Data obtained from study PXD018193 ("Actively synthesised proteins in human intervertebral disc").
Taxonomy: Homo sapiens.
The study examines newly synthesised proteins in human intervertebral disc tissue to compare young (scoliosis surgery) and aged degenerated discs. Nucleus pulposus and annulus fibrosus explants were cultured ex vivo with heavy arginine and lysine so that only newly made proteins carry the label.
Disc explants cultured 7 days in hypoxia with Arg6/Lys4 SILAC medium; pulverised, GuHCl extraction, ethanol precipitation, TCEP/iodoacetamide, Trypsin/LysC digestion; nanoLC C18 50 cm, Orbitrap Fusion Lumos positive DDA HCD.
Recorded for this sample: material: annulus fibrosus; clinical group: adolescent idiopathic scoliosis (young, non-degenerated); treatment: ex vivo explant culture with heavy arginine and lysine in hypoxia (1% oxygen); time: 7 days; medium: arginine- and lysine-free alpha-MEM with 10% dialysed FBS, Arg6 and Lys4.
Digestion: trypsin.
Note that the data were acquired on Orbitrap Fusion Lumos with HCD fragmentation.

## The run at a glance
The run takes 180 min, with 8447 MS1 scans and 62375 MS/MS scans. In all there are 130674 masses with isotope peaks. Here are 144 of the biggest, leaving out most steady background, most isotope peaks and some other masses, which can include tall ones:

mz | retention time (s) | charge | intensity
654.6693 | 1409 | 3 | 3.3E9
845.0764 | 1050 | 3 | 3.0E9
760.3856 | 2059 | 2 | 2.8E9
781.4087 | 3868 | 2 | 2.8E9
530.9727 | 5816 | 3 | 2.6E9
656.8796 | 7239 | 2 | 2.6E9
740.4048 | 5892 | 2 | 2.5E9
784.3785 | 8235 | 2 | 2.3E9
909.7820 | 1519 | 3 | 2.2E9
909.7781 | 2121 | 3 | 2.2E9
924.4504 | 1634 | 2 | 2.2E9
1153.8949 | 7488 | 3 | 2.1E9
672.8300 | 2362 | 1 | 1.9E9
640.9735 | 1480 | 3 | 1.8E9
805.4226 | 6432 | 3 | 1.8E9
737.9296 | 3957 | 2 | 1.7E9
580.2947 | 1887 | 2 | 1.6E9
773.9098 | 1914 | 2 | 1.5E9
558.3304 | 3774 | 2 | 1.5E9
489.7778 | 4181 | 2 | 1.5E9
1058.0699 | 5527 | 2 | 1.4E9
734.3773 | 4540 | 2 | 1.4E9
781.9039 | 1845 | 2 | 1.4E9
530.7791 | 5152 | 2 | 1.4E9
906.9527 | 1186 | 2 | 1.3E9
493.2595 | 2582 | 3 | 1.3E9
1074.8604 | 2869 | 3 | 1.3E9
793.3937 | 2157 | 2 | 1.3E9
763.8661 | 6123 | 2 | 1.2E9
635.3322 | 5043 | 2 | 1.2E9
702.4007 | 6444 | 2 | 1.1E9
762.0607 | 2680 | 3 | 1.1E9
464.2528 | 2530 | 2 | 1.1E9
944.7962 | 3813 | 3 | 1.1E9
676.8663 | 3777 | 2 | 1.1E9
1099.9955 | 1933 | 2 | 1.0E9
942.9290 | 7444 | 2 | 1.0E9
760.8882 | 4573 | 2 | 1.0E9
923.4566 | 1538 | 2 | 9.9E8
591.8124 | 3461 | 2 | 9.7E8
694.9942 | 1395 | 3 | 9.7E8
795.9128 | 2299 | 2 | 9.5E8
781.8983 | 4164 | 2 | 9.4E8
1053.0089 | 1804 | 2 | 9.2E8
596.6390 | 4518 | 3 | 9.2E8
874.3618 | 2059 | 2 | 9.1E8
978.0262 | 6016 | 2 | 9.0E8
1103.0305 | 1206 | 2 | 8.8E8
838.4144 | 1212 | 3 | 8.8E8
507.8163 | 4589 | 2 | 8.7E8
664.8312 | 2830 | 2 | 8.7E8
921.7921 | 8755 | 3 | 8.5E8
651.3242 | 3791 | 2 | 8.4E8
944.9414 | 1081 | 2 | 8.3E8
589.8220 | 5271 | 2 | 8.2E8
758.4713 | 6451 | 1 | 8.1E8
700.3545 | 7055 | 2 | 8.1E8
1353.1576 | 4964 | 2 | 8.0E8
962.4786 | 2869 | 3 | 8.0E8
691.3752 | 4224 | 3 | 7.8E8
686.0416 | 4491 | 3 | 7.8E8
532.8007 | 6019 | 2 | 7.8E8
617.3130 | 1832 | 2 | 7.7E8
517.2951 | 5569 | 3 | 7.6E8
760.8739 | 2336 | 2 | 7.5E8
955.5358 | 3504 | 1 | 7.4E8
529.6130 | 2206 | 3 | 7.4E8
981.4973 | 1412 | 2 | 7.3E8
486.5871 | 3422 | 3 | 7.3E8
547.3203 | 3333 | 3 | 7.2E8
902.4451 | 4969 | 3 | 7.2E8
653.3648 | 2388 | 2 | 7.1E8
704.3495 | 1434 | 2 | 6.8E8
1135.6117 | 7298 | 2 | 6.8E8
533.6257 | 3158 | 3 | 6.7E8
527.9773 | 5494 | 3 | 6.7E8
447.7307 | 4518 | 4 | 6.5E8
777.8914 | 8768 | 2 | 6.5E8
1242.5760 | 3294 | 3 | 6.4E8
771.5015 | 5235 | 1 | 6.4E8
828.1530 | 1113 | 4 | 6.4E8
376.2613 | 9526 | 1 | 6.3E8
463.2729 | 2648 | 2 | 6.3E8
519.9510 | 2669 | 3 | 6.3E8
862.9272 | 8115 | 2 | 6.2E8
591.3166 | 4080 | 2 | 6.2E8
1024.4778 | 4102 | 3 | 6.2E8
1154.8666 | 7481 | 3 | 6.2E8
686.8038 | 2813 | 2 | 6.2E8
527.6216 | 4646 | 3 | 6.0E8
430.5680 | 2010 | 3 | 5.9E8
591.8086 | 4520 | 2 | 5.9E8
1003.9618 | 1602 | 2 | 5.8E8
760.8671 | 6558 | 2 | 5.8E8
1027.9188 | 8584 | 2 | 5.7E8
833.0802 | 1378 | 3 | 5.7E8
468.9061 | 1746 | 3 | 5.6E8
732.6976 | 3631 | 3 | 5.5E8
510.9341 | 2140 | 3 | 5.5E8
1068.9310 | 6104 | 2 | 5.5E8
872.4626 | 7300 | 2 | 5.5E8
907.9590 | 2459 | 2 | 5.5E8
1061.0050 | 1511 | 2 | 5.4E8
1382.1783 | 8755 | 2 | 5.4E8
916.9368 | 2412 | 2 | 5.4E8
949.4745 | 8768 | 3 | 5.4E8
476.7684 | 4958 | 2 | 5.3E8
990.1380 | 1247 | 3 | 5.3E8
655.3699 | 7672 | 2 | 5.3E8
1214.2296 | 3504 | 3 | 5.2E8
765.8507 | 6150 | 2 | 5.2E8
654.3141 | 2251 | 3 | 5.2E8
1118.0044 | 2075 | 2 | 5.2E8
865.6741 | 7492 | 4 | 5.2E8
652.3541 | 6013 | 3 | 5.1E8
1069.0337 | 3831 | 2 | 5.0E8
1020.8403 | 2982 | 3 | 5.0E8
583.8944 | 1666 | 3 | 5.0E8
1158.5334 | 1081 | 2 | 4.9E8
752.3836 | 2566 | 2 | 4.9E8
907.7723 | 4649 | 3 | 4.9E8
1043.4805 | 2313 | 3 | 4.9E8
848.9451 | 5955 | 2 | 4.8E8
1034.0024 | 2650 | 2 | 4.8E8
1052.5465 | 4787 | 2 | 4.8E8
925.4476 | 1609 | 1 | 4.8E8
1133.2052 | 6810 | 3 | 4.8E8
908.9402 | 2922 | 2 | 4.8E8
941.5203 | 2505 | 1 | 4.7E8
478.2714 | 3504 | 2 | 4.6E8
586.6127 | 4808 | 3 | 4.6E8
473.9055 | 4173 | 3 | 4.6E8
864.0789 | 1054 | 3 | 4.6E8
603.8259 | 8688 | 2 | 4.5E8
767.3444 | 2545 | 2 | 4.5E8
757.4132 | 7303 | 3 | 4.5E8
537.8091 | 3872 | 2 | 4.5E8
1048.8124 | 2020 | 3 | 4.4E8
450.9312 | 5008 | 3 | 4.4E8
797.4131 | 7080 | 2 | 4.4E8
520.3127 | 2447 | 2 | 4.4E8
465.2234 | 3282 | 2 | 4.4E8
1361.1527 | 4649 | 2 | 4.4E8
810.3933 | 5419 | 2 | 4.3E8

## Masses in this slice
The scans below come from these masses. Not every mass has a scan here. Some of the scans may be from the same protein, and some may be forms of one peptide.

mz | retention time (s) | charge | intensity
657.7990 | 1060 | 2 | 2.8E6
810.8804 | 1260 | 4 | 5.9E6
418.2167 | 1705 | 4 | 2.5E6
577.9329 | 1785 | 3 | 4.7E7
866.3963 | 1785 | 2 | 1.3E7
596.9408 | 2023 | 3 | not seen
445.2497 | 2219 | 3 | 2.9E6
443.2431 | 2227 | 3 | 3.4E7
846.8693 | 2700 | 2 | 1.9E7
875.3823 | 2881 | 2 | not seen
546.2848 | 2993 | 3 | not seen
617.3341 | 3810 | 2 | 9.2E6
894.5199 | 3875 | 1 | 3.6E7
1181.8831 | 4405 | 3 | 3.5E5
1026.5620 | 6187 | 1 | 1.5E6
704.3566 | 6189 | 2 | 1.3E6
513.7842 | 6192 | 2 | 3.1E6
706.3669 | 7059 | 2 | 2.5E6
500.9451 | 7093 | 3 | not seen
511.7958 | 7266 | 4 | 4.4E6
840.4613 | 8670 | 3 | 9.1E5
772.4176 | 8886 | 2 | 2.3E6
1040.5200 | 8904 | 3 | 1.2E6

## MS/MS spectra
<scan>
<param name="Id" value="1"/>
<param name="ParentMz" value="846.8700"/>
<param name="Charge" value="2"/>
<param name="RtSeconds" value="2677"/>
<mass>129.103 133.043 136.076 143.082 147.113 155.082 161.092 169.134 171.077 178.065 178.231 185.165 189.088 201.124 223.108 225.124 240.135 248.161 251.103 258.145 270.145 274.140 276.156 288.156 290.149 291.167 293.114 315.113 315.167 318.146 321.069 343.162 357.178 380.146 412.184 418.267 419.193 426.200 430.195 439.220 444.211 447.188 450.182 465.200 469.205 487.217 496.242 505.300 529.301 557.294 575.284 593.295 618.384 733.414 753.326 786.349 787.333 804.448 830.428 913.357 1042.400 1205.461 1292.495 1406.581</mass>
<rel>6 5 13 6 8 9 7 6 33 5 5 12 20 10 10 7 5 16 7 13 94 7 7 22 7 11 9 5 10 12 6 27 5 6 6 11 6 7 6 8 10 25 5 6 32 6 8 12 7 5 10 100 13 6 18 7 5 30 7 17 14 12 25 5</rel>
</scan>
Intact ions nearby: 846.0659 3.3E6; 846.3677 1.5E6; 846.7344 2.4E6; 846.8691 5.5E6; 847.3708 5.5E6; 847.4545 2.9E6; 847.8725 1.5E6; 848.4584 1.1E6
Assigned peaks: {"y1 +K": 147.113, "y2 +E": 276.156, "y3 +Y": 439.220, "y4 +G": 496.242, "y5 +P": 593.295, "y6 +C(cam)": 753.326, "y7 +C(cam)": 913.357, "y8 +E": 1042.400, "y9 +Y": 1205.461, "y10 +S": 1292.495, "b2 +ST": 189.088, "b3 +V": 288.156, "y1-H2O": 129.103, "y2-H2O": 258.145, "y5-H2O": 575.284, "b2-H2O": 171.077, "b3-H2O": 270.145, "a2": 161.092, "int. PG": 155.082, "int. TV": 201.124, "int. SY-CO": 223.108, "int. SY": 251.103, "int. YE": 293.114, "int. C(cam)PG": 315.113, "int. PGY": 318.146, "int. C(cam)C(cam)": 321.069, "int. SYE": 380.146, "int. PGYE": 447.188, "C(cam) immonium": 133.043, "Y immonium": 136.076}
Leading candidate: STVISYEC(cam)C(cam)PGYEK
Confidence in the match: firm
Protein: Transforming growth factor-beta-induced protein ig-h3 (TGFBI, Q15582)

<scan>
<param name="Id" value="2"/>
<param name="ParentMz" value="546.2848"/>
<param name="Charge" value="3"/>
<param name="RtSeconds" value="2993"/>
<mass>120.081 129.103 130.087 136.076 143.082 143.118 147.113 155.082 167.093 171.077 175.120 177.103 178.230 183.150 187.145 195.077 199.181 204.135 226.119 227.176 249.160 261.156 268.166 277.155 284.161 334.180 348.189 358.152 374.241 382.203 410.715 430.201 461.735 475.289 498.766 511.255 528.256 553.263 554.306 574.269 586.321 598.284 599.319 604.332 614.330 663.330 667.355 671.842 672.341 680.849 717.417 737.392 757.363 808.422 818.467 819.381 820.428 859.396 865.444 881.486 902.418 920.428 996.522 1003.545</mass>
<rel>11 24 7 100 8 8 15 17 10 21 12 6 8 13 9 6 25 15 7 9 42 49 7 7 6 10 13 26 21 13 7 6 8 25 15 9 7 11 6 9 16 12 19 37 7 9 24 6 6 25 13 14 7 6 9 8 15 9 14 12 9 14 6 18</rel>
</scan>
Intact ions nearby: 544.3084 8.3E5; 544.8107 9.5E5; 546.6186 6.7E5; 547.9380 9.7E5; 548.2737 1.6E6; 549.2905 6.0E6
Assigned peaks: {"y1 +K": 147.113, "y2 +G": 204.135, "y3 +G": 261.156, "y4 +L": 374.241, "y5 +T": 475.289, "y6 +E": 604.332, "y7 +L": 717.417, "y8 +T": 818.467, "y10 +GQ": 1003.545, "y11^2 +H(cam)": 599.319, "y12^2 +Y": 680.849, "y13^2 +L": 737.392, "b2 +YL": 277.155, "b6": 819.381, "b7 +T": 920.428, "y1-H2O": 129.103, "y1-NH3": 130.087, "y6-H2O": 586.321, "y12-H2O^2": 671.842, "y12-NH3^2": 672.341, "b7-H2O": 902.418, "a2": 249.160, "int. YH(cam)": 358.152, "int. LYH(cam)G": 528.256, "Y immonium": 136.076}
Leading candidate: YLYH(cam)GQTLETLGGK
Confidence in the match: fair
Protein: Transforming growth factor-beta-induced protein ig-h3 (TGFBI, Q15582), if the peptide is right

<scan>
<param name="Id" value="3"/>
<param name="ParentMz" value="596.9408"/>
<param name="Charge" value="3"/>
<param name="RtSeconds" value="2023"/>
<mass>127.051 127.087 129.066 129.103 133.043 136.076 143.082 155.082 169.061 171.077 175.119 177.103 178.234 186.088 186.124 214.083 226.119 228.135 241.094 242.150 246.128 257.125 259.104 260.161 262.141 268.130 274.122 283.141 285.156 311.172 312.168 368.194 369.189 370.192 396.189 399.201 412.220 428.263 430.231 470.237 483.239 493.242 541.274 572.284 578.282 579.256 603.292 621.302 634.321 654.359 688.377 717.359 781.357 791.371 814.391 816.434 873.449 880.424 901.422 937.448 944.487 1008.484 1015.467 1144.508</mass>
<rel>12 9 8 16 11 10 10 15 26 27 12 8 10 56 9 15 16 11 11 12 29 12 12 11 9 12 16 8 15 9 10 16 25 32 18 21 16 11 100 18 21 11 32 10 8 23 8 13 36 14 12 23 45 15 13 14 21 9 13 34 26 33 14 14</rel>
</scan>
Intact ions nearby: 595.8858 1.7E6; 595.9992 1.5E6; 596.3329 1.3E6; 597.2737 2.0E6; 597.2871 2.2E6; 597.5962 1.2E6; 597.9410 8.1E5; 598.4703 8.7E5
Assigned peaks: {"y2 +DK": 262.141, "y3 +H": 399.201, "y4 +A": 470.237, "y5 +A": 541.274, "y6 +I": 654.359, "y7 +C(cam)": 814.391, "y8 +S": 901.422, "y9 +N": 1015.467, "y10 +E": 1144.508, "b2 +(cam)-NS": 259.104, "y1-H2O": 129.103, "b2-H2O": 241.094, "C(cam) immonium": 133.043}
Leading candidate: (cam)-NSLC(cam)IENSC(cam)IAAHDK
Confidence in the match: speculative
Protein: Transforming growth factor-beta-induced protein ig-h3 (TGFBI, Q15582), if the peptide is right

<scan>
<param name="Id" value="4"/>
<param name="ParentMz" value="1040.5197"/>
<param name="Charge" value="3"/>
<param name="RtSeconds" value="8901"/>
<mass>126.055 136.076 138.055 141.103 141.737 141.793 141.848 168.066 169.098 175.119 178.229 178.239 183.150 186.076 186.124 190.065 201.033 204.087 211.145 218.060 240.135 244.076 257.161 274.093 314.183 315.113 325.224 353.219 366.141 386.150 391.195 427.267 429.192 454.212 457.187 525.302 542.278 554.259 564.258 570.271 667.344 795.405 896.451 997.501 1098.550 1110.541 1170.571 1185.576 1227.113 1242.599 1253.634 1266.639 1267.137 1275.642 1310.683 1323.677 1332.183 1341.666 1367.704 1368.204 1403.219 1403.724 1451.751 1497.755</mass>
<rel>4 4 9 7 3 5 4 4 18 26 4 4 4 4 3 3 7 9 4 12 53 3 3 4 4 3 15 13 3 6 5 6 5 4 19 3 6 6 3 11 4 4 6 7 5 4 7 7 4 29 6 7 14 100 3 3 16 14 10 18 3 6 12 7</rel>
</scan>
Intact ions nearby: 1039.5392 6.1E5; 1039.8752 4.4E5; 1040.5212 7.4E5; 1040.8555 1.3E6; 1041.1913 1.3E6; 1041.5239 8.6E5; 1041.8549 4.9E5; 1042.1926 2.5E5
Assigned peaks: {"y1 +R": 175.119, "y3 +TD": 391.195, "y4 +Y": 554.259, "y5 +L": 667.344, "y6 +Q": 795.405, "y7 +T": 896.451, "y8 +T": 997.501, "y9 +T": 1098.550, "y10 +S": 1185.576, "y11 +G": 1242.599, "y12 +V": 1341.666, "y14 +GV": 1497.755, "y21^2": 1170.571, "y22^2 +L": 1227.113, "y23^2 +P": 1275.642, "y24^2 +L": 1332.183, "y25^2 +A": 1367.704, "y26^2 +A": 1403.219, "y27^2 +P": 1451.751, "b2 +GC(cam)": 218.060, "b3 +P": 315.113, "b4 +A": 386.150, "b5 +A": 457.187, "b6 +L": 570.271, "y23-H2O^2": 1266.639, "y23-NH3^2": 1267.137, "a2": 190.065, "a5": 429.192, "a6": 542.278, "int. PA-CO": 141.103, "int. PA": 169.098, "int. LP-CO": 183.150, "int. LP": 211.145, "int. PAA": 240.135, "int. PAAL": 353.219, "int. PLSNL": 525.302, "Y immonium": 136.076, "y25^2 M+1": 1368.204, "y26^2 M+1": 1403.724}
Leading candidate: GC(cam)PAALPLSNLYETLGVVGSTTTQLYTDR with a sodium ion in place of a proton (+21.982 Da) (unlocalised)
Confidence in the match: good
Protein: Transforming growth factor-beta-induced protein ig-h3 (TGFBI, Q15582)

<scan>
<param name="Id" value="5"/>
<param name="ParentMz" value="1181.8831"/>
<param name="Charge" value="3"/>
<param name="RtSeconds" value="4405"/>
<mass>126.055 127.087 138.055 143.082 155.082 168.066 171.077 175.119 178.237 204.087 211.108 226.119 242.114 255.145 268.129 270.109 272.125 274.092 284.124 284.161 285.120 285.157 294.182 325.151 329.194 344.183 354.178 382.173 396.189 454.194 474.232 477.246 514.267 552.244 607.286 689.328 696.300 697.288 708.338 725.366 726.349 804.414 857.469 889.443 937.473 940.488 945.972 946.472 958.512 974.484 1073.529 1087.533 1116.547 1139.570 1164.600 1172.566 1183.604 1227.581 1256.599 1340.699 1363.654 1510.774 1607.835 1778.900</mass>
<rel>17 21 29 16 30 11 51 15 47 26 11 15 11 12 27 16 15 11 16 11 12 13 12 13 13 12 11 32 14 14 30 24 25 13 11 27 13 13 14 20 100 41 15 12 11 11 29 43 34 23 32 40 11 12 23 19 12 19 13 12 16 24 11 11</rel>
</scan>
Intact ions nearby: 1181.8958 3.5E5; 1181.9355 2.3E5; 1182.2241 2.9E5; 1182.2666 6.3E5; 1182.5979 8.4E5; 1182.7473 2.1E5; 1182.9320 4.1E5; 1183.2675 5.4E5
Assigned peaks: {"y1 +R": 175.119, "y15^2": 958.512, "y17-H2O^2": 1087.533}
Leading candidate: MEAEETMEC(cam)LQEFPEHHKMILDRLNEQR
Confidence in the match: speculative
Next best: EGPGPEDTVQDNLGAAGAEEEQEEHQK(+4)C(cam)QQPR(+6) (speculative)

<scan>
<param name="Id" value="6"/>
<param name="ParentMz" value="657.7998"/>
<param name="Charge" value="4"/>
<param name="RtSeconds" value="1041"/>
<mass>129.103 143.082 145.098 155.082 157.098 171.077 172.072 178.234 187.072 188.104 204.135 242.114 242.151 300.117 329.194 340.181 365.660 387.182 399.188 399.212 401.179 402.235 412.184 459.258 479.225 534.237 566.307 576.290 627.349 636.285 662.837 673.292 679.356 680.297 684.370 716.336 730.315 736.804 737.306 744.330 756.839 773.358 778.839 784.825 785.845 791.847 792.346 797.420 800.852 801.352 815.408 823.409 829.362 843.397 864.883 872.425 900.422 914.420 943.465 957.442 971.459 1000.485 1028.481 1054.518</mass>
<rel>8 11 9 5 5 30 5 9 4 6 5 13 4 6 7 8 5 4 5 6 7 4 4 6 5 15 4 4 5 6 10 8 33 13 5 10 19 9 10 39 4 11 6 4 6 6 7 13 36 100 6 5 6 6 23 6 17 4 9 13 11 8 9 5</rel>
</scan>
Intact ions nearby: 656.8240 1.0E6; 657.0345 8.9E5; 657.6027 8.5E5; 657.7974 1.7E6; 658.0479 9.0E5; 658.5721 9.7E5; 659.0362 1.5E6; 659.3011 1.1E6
Assigned peaks: no assignments
Leading candidate: no reliable match

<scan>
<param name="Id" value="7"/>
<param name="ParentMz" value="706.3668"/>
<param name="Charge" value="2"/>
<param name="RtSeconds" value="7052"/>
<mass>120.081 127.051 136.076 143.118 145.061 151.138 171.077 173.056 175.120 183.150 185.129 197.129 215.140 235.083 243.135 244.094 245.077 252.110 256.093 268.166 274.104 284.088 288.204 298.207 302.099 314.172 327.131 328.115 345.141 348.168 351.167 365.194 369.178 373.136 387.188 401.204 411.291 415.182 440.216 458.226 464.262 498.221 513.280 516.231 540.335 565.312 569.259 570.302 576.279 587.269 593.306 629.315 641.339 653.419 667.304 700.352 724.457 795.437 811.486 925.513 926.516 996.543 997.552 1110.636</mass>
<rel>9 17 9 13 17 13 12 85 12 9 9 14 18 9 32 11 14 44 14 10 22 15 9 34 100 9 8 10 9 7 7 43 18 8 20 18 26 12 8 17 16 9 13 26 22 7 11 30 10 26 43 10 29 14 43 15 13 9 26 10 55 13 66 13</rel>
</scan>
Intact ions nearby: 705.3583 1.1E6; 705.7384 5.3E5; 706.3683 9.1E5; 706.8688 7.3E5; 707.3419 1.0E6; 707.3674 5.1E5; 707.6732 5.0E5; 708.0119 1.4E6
Assigned peaks: {"y1 +K(+4)": 151.138, "y2 +F": 298.207, "y3 +I": 411.291, "y4 +E": 540.335, "y5 +L": 653.419, "y6 +A": 724.457, "y7 +S": 811.486, "y8 +D": 926.516, "y9 +A": 997.552, "y10 +L": 1110.636, "b2 +GD": 173.056, "b3 +E": 302.099, "b4 +L": 415.182, "b3-H2O": 284.088, "a2": 145.061, "a3": 274.104, "a4": 387.188, "int. LA": 185.129, "int. EL-CO": 215.140, "int. EL": 243.135, "int. DE": 245.077, "int. ELA": 314.172, "int. ADSA": 345.141, "int. SALE": 401.204, "F immonium": 120.081}
Leading candidate: GDELADSALEIFK(+4)
Confidence in the match: firm
Protein: Transforming growth factor-beta-induced protein ig-h3 (TGFBI, Q15582)

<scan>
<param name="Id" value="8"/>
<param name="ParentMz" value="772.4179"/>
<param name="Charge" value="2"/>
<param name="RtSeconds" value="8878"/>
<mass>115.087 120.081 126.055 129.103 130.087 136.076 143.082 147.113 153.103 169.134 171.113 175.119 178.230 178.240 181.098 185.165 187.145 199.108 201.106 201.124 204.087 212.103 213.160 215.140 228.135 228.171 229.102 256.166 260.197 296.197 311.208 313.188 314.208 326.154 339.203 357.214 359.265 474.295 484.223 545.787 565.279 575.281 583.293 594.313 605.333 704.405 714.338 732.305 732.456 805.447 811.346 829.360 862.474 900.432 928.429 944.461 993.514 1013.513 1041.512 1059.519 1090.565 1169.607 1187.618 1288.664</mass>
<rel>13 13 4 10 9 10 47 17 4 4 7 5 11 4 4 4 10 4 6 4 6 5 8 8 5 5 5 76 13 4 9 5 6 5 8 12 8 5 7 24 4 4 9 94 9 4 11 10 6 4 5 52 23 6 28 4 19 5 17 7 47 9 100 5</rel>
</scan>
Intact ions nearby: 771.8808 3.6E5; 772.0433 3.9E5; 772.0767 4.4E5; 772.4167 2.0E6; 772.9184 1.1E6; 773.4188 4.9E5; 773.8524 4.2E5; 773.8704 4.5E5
Assigned peaks: {"y1 +K": 147.113, "y2 +L": 260.197, "y3 +V": 359.265, "y4 +D": 474.295, "y5 +M": 605.333, "y6 +V": 704.405, "y7 +T": 805.447, "y8 +G": 862.474, "y9 +M": 993.514, "y10 +P": 1090.565, "y10^2": 545.787, "y11 +P": 1187.618, "y11^2": 594.313, "y12 +T": 1288.664, "b1 +(carb)-V": 143.082, "b2 +L": 256.166, "b3 +T": 357.214, "y1-H2O": 129.103, "y1-NH3": 130.087, "y11-H2O": 1169.607, "b3-H2O": 339.203, "a1": 115.087, "a2": 228.171, "int. TP-CO": 171.113, "int. TP-H2O": 181.098, "int. VL-CO": 185.165, "int. LT-CO": 187.145, "int. TP": 199.108, "int. PM-CO": 201.106, "int. TV": 201.124, "int. VL": 213.160, "int. LT": 215.140, "int. PM": 229.102, "int. PPM": 326.154, "int. PPMGT": 484.223, "int. PPMGTV": 583.293}
Leading candidate: (carb)-VLTPPMGTVMDVLK
Confidence in the match: good
Protein: Transforming growth factor-beta-induced protein ig-h3 (TGFBI, Q15582)

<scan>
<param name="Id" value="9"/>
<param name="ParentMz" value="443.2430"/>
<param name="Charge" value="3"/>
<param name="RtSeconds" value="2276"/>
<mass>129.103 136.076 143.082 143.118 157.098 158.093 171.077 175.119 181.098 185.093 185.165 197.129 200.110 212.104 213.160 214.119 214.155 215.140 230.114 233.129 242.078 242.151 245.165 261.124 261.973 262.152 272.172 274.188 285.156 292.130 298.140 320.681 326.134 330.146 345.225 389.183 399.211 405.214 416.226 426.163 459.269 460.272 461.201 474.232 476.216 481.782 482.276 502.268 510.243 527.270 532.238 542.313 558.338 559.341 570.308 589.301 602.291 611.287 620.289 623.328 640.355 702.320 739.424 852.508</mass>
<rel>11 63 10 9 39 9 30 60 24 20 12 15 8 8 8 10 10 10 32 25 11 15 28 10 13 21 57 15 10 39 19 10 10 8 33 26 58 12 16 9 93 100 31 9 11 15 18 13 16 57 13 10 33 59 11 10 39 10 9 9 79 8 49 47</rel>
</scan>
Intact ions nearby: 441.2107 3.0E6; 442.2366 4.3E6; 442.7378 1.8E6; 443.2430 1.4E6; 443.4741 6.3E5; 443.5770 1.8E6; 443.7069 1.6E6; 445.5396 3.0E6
Assigned peaks: {"y1 +R": 175.119, "y2 +S": 262.152, "y3 +H": 399.211, "y3^2": 200.110, "y4 +Q": 527.270, "y5 +L": 640.355, "y5^2": 320.681, "y6 +V": 739.424, "y7 +L": 852.508, "b2 +SP": 185.093, "b4 +YQ": 476.216, "b5 +L": 589.301, "y1-NH3": 158.093, "y4-NH3": 510.243, "y5-NH3": 623.328, "y8-H2O^2": 481.782, "y8-NH3^2": 482.276, "b3-H2O": 330.146, "a2": 157.098, "int. PYQ": 389.183, "int. YQL": 405.214, "int. PYQL": 502.268, "Y immonium": 136.076}
Leading candidate: SPYQLVLQHSR
Confidence in the match: firm
Protein: Transforming growth factor-beta-induced protein ig-h3 (TGFBI, Q15582)

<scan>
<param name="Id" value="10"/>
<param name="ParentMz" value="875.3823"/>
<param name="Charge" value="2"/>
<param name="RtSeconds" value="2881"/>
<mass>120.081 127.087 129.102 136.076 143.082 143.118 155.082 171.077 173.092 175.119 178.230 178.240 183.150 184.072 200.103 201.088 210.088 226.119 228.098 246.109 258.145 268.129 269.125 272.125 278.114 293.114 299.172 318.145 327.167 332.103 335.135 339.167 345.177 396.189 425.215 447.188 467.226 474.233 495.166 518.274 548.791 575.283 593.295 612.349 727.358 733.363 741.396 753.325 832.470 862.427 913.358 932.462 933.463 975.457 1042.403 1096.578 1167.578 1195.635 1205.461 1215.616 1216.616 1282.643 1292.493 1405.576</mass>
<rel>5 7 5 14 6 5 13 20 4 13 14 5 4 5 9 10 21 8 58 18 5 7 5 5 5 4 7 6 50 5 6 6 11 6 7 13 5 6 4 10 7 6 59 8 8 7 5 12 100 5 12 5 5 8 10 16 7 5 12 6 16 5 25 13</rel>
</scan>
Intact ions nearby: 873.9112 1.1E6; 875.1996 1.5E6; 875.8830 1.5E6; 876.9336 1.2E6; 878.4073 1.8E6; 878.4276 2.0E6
Against scan 1, the neutral mass is about 57.02 Da heavier. Shared peaks include scan 1's y5, y6, y7, y8, y9 and y10. Shifted by that mass: scan 1's b2 to 246.109, b3 to 345.177.
Assigned peaks: {"y5": 593.295, "y6 +C(cam)": 753.325, "y7 +C(cam)": 913.358, "y8 +E": 1042.403, "y9 +Y": 1205.461, "y10 +S": 1292.493, "y11 +I": 1405.576, "b2 +(cam)-ST": 246.109, "b3 +V": 345.177, "y1-H2O": 129.102, "y2-H2O": 258.145, "y5-H2O": 575.283, "b2-H2O": 228.098, "b3-H2O": 327.167, "int. PGY": 318.145, "int. PGYE": 447.188, "Y immonium": 136.076}
Leading candidate: (cam)-STVISYEC(cam)C(cam)PGYEK
Confidence in the match: fair
Protein: Transforming growth factor-beta-induced protein ig-h3 (TGFBI, Q15582), if the peptide is right

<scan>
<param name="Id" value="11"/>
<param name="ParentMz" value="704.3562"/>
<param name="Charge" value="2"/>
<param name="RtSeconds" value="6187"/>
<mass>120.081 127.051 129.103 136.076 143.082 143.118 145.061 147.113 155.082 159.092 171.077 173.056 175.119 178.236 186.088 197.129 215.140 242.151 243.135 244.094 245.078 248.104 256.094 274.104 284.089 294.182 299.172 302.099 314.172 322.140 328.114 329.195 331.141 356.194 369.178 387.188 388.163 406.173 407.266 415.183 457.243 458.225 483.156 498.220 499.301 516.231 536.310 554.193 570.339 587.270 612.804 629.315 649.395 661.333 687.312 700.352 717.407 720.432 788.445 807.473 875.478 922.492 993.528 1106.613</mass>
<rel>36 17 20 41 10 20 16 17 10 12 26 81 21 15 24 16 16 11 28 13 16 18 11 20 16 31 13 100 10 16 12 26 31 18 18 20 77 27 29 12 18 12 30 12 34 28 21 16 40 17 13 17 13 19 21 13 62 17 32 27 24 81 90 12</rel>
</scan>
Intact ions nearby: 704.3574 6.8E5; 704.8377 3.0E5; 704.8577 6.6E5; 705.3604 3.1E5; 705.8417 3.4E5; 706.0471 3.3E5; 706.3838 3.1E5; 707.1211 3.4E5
Relative to scan 7, this peptide measures about 4.02 Da lighter. The peaks in common include scan 7's b2, b3 and b4. Shifted by that mass: that scan's y1 to 147.113, y2 to 294.182, y3 to 407.266, y4 to 536.310, y5 to 649.395.
Assigned peaks: {"y1 +K": 147.113, "y2 +F": 294.182, "y3 +I": 407.266, "y4 +E": 536.310, "y5 +L": 649.395, "y6 +A": 720.432, "y8 +DS": 922.492, "y9 +A": 993.528, "y10 +L": 1106.613, "b2 +GD": 173.056, "b3 +E": 302.099, "b4 +L": 415.183, "y1-H2O": 129.103, "b3-H2O": 284.089, "a2": 145.061, "a3": 274.104, "a4": 387.188, "int. ELA": 314.172, "F immonium": 120.081}
Leading candidate: GDELADSALEIFK
Confidence in the match: firm
Protein: Transforming growth factor-beta-induced protein ig-h3 (TGFBI, Q15582)

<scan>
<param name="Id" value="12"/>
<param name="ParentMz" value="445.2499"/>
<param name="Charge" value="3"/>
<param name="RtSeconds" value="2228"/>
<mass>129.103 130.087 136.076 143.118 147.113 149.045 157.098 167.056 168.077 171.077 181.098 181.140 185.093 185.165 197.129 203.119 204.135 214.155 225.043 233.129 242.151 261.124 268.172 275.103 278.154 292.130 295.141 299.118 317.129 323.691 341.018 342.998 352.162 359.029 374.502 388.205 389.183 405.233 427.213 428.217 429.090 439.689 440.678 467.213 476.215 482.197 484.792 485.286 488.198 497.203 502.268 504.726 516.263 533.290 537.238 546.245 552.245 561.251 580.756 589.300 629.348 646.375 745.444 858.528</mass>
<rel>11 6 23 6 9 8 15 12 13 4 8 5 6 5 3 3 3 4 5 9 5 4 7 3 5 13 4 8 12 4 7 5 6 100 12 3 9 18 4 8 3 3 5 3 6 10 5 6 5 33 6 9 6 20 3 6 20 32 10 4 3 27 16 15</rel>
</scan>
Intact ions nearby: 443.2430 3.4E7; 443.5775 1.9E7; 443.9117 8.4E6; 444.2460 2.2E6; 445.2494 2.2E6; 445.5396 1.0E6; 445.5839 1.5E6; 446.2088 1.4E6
Compared with scan 9, this peptide measures about 6.02 Da heavier. The peaks in common include that scan's b2, b4 and b5. Moved by the same mass, divided by the ion's charge: that scan's y1 to 181.140, y2 to 268.172, y3 to 405.233, y3^2 to 203.119, y4 to 533.290.
Assigned peaks: {"y1 +R(+6)": 181.140, "y2 +S": 268.172, "y3 +H": 405.233, "y3^2": 203.119, "y4 +Q": 533.290, "y5 +L": 646.375, "y5^2": 323.691, "y6 +V": 745.444, "y7 +L": 858.528, "b2 +SP": 185.093, "b4 +YQ": 476.215, "b5 +L": 589.300, "y3-NH3": 388.205, "y4-NH3": 516.263, "y5-NH3": 629.348, "y8-H2O^2": 484.792, "y8-NH3^2": 485.286, "a2": 157.098, "int. PYQ": 389.183, "int. PYQL": 502.268, "Y immonium": 136.076}
Leading candidate: SPYQLVLQHSR(+6)
Confidence in the match: firm
Protein: Transforming growth factor-beta-induced protein ig-h3 (TGFBI, Q15582)

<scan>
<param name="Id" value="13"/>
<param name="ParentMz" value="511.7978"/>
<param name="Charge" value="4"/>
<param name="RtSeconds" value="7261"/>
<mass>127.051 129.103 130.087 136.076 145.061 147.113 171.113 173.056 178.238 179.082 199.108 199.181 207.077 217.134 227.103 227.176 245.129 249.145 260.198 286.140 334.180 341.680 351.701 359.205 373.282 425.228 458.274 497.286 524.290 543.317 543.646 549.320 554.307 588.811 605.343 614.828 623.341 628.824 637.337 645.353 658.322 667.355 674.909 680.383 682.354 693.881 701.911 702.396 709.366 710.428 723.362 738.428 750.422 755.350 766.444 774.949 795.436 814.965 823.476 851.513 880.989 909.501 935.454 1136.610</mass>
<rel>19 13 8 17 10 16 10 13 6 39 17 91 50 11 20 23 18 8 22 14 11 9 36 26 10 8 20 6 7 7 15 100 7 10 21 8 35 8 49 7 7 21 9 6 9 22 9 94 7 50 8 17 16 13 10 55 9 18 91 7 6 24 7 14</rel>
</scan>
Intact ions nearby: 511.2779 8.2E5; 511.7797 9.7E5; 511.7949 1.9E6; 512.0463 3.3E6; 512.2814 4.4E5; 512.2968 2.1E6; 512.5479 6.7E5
Assigned peaks: {"y1 +K": 147.113, "y2 +L": 260.198, "y3 +I": 373.282, "y6 +NNH": 738.428, "y7 +L": 851.513, "y11^2": 674.909, "y12^2 +A": 710.428, "y13^2 +E": 774.949, "y14^2 +P": 823.476, "y14^3": 549.320, "y15^2 +D": 880.989, "y16^2 +G": 909.501, "b2 +IL": 227.176, "y1-H2O": 129.103, "y1-NH3": 130.087, "y12-NH3^2": 701.911, "y14-NH3^2": 814.965, "a2": 199.181, "int. GD-CO": 145.061, "int. LG": 171.113, "int. GD": 173.056, "int. PE-CO": 199.108, "int. PE": 227.103, "int. LGD": 286.140, "int. PEALRD": 682.354}
Leading candidate: ILGDPEALRDLLNNHILK
Confidence in the match: firm
Protein: Transforming growth factor-beta-induced protein ig-h3 (TGFBI, Q15582)

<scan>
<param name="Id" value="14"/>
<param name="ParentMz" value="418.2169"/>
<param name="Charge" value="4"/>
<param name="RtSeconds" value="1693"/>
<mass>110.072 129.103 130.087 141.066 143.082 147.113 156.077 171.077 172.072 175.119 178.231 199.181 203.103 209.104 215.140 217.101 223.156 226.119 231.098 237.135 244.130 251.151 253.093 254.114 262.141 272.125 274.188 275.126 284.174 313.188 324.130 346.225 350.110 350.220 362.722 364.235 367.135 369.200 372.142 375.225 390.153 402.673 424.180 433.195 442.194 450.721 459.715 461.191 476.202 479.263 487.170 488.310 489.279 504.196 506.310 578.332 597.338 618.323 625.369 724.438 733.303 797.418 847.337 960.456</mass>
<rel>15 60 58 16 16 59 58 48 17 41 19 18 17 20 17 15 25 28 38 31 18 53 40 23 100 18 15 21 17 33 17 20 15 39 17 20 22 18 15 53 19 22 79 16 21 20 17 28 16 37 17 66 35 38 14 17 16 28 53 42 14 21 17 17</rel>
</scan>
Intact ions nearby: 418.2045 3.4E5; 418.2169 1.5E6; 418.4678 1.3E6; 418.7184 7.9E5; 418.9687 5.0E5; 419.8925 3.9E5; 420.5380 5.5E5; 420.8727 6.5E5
Assigned peaks: {"y1 +K": 147.113, "y2 +D": 262.141, "y3 +I": 375.225, "y4 +L": 488.310, "y5 +H": 625.369, "y5^2": 313.188, "y6 +V": 724.438, "y6^2": 362.722, "b3 +(carb)-ADH": 367.135, "b4 +H": 504.196, "b8^2": 424.180, "y1-H2O": 129.103, "y1-NH3": 130.087, "y2-H2O": 244.130, "y9-NH3^2": 489.279, "a4": 476.202, "int. VHL": 350.220, "int. HLI": 364.235, "int. DHH": 390.153, "int. DHHA": 461.191, "int. HLID": 479.263, "H immonium": 110.072}
Leading candidate: (carb)-ADHHATNGVVHLIDK
Confidence in the match: fair
Protein: Transforming growth factor-beta-induced protein ig-h3 (TGFBI, Q15582), if the peptide is right

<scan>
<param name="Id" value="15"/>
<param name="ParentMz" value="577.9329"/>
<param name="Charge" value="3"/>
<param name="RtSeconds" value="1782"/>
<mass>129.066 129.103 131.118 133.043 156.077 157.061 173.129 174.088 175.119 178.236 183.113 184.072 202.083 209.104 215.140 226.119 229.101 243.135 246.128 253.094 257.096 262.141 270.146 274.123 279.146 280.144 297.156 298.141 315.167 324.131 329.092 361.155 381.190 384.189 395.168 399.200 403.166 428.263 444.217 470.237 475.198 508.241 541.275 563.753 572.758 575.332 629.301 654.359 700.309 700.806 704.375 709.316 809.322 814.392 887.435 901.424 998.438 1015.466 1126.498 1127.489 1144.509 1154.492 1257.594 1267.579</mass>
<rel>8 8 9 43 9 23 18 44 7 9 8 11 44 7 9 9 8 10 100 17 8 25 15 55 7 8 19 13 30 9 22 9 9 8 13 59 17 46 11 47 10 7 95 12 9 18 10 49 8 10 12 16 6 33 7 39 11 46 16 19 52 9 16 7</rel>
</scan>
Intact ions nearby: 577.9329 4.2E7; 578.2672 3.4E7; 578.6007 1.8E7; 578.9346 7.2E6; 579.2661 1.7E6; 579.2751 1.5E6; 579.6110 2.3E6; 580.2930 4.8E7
Assigned peaks: {"y2 +DK": 262.141, "y3 +H": 399.200, "y4 +A": 470.237, "y5 +A": 541.275, "y6 +I": 654.359, "y7 +C(cam)": 814.392, "y8 +S": 901.424, "y9 +N": 1015.466, "y9^2": 508.241, "y10 +E": 1144.509, "y10^2": 572.758, "y11 +I": 1257.594, "y11^2": 629.301, "y12^2 +C(cam)": 709.316, "b2 +NS": 202.083, "b3 +L": 315.167, "b4 +C(cam)": 475.198, "y1-H2O": 129.103, "y3-H2O": 381.190, "y9-NH3": 998.438, "y10-H2O": 1126.498, "y10-NH3": 1127.489, "y10-H2O^2": 563.753, "y12-NH3^2": 700.806, "b2-H2O": 184.072, "b3-H2O": 297.156, "b3-NH3": 298.141, "a2": 174.088, "int. AH": 209.104, "int. IE-CO": 215.140, "int. IE": 243.135, "int. LC(cam)-CO": 246.128, "int. HD": 253.094, "int. LC(cam)": 274.123, "int. AAH": 280.144, "int. AHD": 324.131, "int. SLC(cam)": 361.155, "int. AAHD": 395.168, "int. C(cam)IE": 403.166, "C(cam) immonium": 133.043}
Leading candidate: NSLC(cam)IENSC(cam)IAAHDK
Confidence in the match: firm
Protein: Transforming growth factor-beta-induced protein ig-h3 (TGFBI, Q15582)

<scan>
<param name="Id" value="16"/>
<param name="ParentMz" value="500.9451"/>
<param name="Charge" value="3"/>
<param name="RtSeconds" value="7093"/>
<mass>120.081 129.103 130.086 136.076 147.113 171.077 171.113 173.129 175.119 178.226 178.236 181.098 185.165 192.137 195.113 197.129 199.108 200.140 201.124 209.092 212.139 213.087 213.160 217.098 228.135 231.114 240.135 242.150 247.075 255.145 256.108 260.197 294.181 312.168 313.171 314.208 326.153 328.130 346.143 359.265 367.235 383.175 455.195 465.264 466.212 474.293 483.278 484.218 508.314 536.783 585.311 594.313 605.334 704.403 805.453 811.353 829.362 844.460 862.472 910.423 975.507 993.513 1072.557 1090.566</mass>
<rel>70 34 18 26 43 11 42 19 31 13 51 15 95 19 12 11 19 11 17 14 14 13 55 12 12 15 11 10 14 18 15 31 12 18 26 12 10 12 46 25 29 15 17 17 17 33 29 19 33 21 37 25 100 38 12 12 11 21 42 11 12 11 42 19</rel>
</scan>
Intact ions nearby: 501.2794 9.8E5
Relative to scan 8, the neutral mass is about 43.01 Da lighter. The peaks in common include that scan's y4, y5, y6, y7, y8, y9, y10 and y11^2. Moved by the same mass: that scan's b2 to 213.160, b3 to 314.208.
Assigned peaks: {"y1 +K": 147.113, "y2 +L": 260.197, "y3 +V": 359.265, "y4 +D": 474.293, "y5 +M": 605.334, "y6 +V": 704.403, "y7 +T": 805.453, "y8 +G": 862.472, "y9 +M": 993.513, "y10 +P": 1090.566, "y11^2 +P": 594.313, "b2 +VL": 213.160, "b3 +T": 314.208, "b5 +PP": 508.314, "y1-H2O": 129.103, "y1-NH3": 130.086, "y8-H2O": 844.460, "y9-H2O": 975.507, "y10-H2O": 1072.557, "y10-H2O^2": 536.783, "y11-H2O^2": 585.311, "a2": 185.165, "int. TP-CO": 171.113, "int. TV-CO": 173.129, "int. TP-H2O": 181.098, "int. PP": 195.113, "int. TP": 199.108, "int. TV": 201.124, "int. MD": 247.075, "int. PPM": 326.153, "int. VMD": 346.143, "int. PPMG": 383.175}
Leading candidate: VLTPPMGTVMDVLK
Confidence in the match: firm
Protein: Transforming growth factor-beta-induced protein ig-h3 (TGFBI, Q15582)

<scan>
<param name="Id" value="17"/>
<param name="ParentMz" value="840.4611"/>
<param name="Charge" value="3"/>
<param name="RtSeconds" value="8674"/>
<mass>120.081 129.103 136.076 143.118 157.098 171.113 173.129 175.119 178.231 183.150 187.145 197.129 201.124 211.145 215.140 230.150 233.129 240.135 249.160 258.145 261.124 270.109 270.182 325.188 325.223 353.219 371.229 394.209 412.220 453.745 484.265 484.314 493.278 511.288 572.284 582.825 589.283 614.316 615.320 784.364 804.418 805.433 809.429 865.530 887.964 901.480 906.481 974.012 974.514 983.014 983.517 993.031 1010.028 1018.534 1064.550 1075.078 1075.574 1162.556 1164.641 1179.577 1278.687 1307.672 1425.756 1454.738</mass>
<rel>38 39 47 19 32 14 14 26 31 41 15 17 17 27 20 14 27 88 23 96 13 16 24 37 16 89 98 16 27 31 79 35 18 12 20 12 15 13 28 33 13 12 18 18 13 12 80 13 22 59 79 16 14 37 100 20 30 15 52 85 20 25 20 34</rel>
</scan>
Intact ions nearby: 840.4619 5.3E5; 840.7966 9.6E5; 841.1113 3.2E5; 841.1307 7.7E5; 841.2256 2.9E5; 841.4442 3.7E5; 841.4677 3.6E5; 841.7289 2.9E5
Assigned peaks: {"y1 +R": 175.119, "y4 +AHT": 484.265, "y7 +PID": 809.429, "y8 +P": 906.481, "y8^2": 453.745, "y10 +GT": 1064.550, "y11 +D": 1179.577, "y12 +K": 1307.672, "y13 +F": 1454.738, "y18^2": 983.014, "y19^2 +A": 1018.534, "y20^2 +L": 1075.078, "b1 +(carb)-L": 157.098, "b2 +T": 258.145, "b3 +L": 371.229, "b4 +L": 484.314, "y11-NH3": 1162.556, "y18-H2O^2": 974.012, "b2-H2O": 240.135, "b3-H2O": 353.219, "a1": 129.103, "a2": 230.150, "int. PL-CO": 183.150, "int. TL-CO": 187.145, "int. TL-H2O": 197.129, "int. PL": 211.145, "int. TL": 215.140, "int. PLN": 325.188, "int. PLNS": 412.220, "int. PLNSV": 511.288, "F immonium": 120.081, "y18-H2O^2 M+1": 974.514, "y18^2 M+1": 983.517, "y20^2 M+1": 1075.574}
Leading candidate: (carb)-LTLLAPLNSVFKDGTPPIDAHTR
Confidence in the match: good
Protein: Transforming growth factor-beta-induced protein ig-h3 (TGFBI, Q15582)

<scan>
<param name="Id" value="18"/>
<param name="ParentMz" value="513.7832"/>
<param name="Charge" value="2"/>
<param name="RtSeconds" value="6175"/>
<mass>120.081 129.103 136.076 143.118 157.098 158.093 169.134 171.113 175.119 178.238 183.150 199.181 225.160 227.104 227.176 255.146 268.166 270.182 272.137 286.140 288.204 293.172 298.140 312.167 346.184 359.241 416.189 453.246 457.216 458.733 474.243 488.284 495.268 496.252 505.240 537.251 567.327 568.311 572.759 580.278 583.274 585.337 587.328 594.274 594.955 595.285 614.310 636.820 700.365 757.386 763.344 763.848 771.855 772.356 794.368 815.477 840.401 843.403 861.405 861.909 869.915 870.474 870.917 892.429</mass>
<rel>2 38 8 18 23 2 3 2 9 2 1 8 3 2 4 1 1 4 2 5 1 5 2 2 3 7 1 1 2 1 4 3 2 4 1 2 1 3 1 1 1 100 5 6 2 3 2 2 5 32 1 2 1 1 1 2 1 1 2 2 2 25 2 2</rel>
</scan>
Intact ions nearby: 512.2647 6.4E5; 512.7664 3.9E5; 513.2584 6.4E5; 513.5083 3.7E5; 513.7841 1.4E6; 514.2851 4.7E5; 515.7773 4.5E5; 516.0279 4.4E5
Assigned peaks: {"y1 +R": 175.119, "y2 +L": 288.204, "y3 +A": 359.241, "y4 +E": 488.284, "y5 +P": 585.337, "y5^2": 293.172, "y6 +D": 700.365, "y7 +G": 757.386, "y8 +L": 870.474, "b1 +(carb)-I": 157.098, "b2 +L": 270.182, "y1-NH3": 158.093, "y5-H2O": 567.327, "y5-NH3": 568.311, "a1": 129.103, "int. LG-CO": 143.118, "int. LG": 171.113, "int. PE": 227.104, "int. LGD": 286.140, "int. PEA": 298.140}
Leading candidate: (carb)-ILGDPEALR
Confidence in the match: good
Protein: Transforming growth factor-beta-induced protein ig-h3 (TGFBI, Q15582)

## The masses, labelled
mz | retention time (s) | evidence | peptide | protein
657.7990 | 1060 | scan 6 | unassigned | -
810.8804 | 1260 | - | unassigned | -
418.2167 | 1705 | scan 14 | (carb)-ADHHATNGVVHLIDK (uncertain) | TGFBI, if the peptide is right
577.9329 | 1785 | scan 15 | NSLC(cam)IENSC(cam)IAAHDK | TGFBI
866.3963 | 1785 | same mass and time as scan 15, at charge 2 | NSLC(cam)IENSC(cam)IAAHDK | TGFBI
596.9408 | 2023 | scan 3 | (cam)-NSLC(cam)IENSC(cam)IAAHDK (only a guess) | TGFBI, if the peptide is right
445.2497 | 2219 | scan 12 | SPYQLVLQHSR(+6) | TGFBI
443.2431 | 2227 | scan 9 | SPYQLVLQHSR | TGFBI
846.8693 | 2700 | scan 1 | STVISYEC(cam)C(cam)PGYEK | TGFBI
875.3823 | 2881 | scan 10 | (cam)-STVISYEC(cam)C(cam)PGYEK (uncertain) | TGFBI, if the peptide is right
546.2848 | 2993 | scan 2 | YLYH(cam)GQTLETLGGK (uncertain) | TGFBI, if the peptide is right
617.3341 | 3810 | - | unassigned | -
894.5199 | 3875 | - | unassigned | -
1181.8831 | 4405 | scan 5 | MEAEETMEC(cam)LQEFPEHHKMILDRLNEQR (only a guess) | -
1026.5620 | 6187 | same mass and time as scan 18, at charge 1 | (carb)-ILGDPEALR | TGFBI
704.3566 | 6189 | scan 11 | GDELADSALEIFK | TGFBI
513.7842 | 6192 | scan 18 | (carb)-ILGDPEALR | TGFBI
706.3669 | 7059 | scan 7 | GDELADSALEIFK(+4) | TGFBI
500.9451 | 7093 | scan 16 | VLTPPMGTVMDVLK | TGFBI
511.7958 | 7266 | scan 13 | ILGDPEALRDLLNNHILK | TGFBI
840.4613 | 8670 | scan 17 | (carb)-LTLLAPLNSVFKDGTPPIDAHTR | TGFBI
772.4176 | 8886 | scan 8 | (carb)-VLTPPMGTVMDVLK | TGFBI
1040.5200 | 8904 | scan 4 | GC(cam)PAALPLSNLYETLGVVGSTTTQLYTDR and a sodium ion in place of a proton (+21.982 Da), position not fixed by the fragments | TGFBI

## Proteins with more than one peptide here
- Scans 1, 4, 7, 8, 9, 11, 12, 13, 15, 16, 17 and 18: 9 peptides of Transforming growth factor-beta-induced protein ig-h3 (TGFBI, Q15582). These scans cover residues 28-38, 77-90, 96-124, 296-313, 410-432, 470-484, 497-510 and 643-655 of its 683 residues. Scans 2, 3, 10 and 14 may belong here too.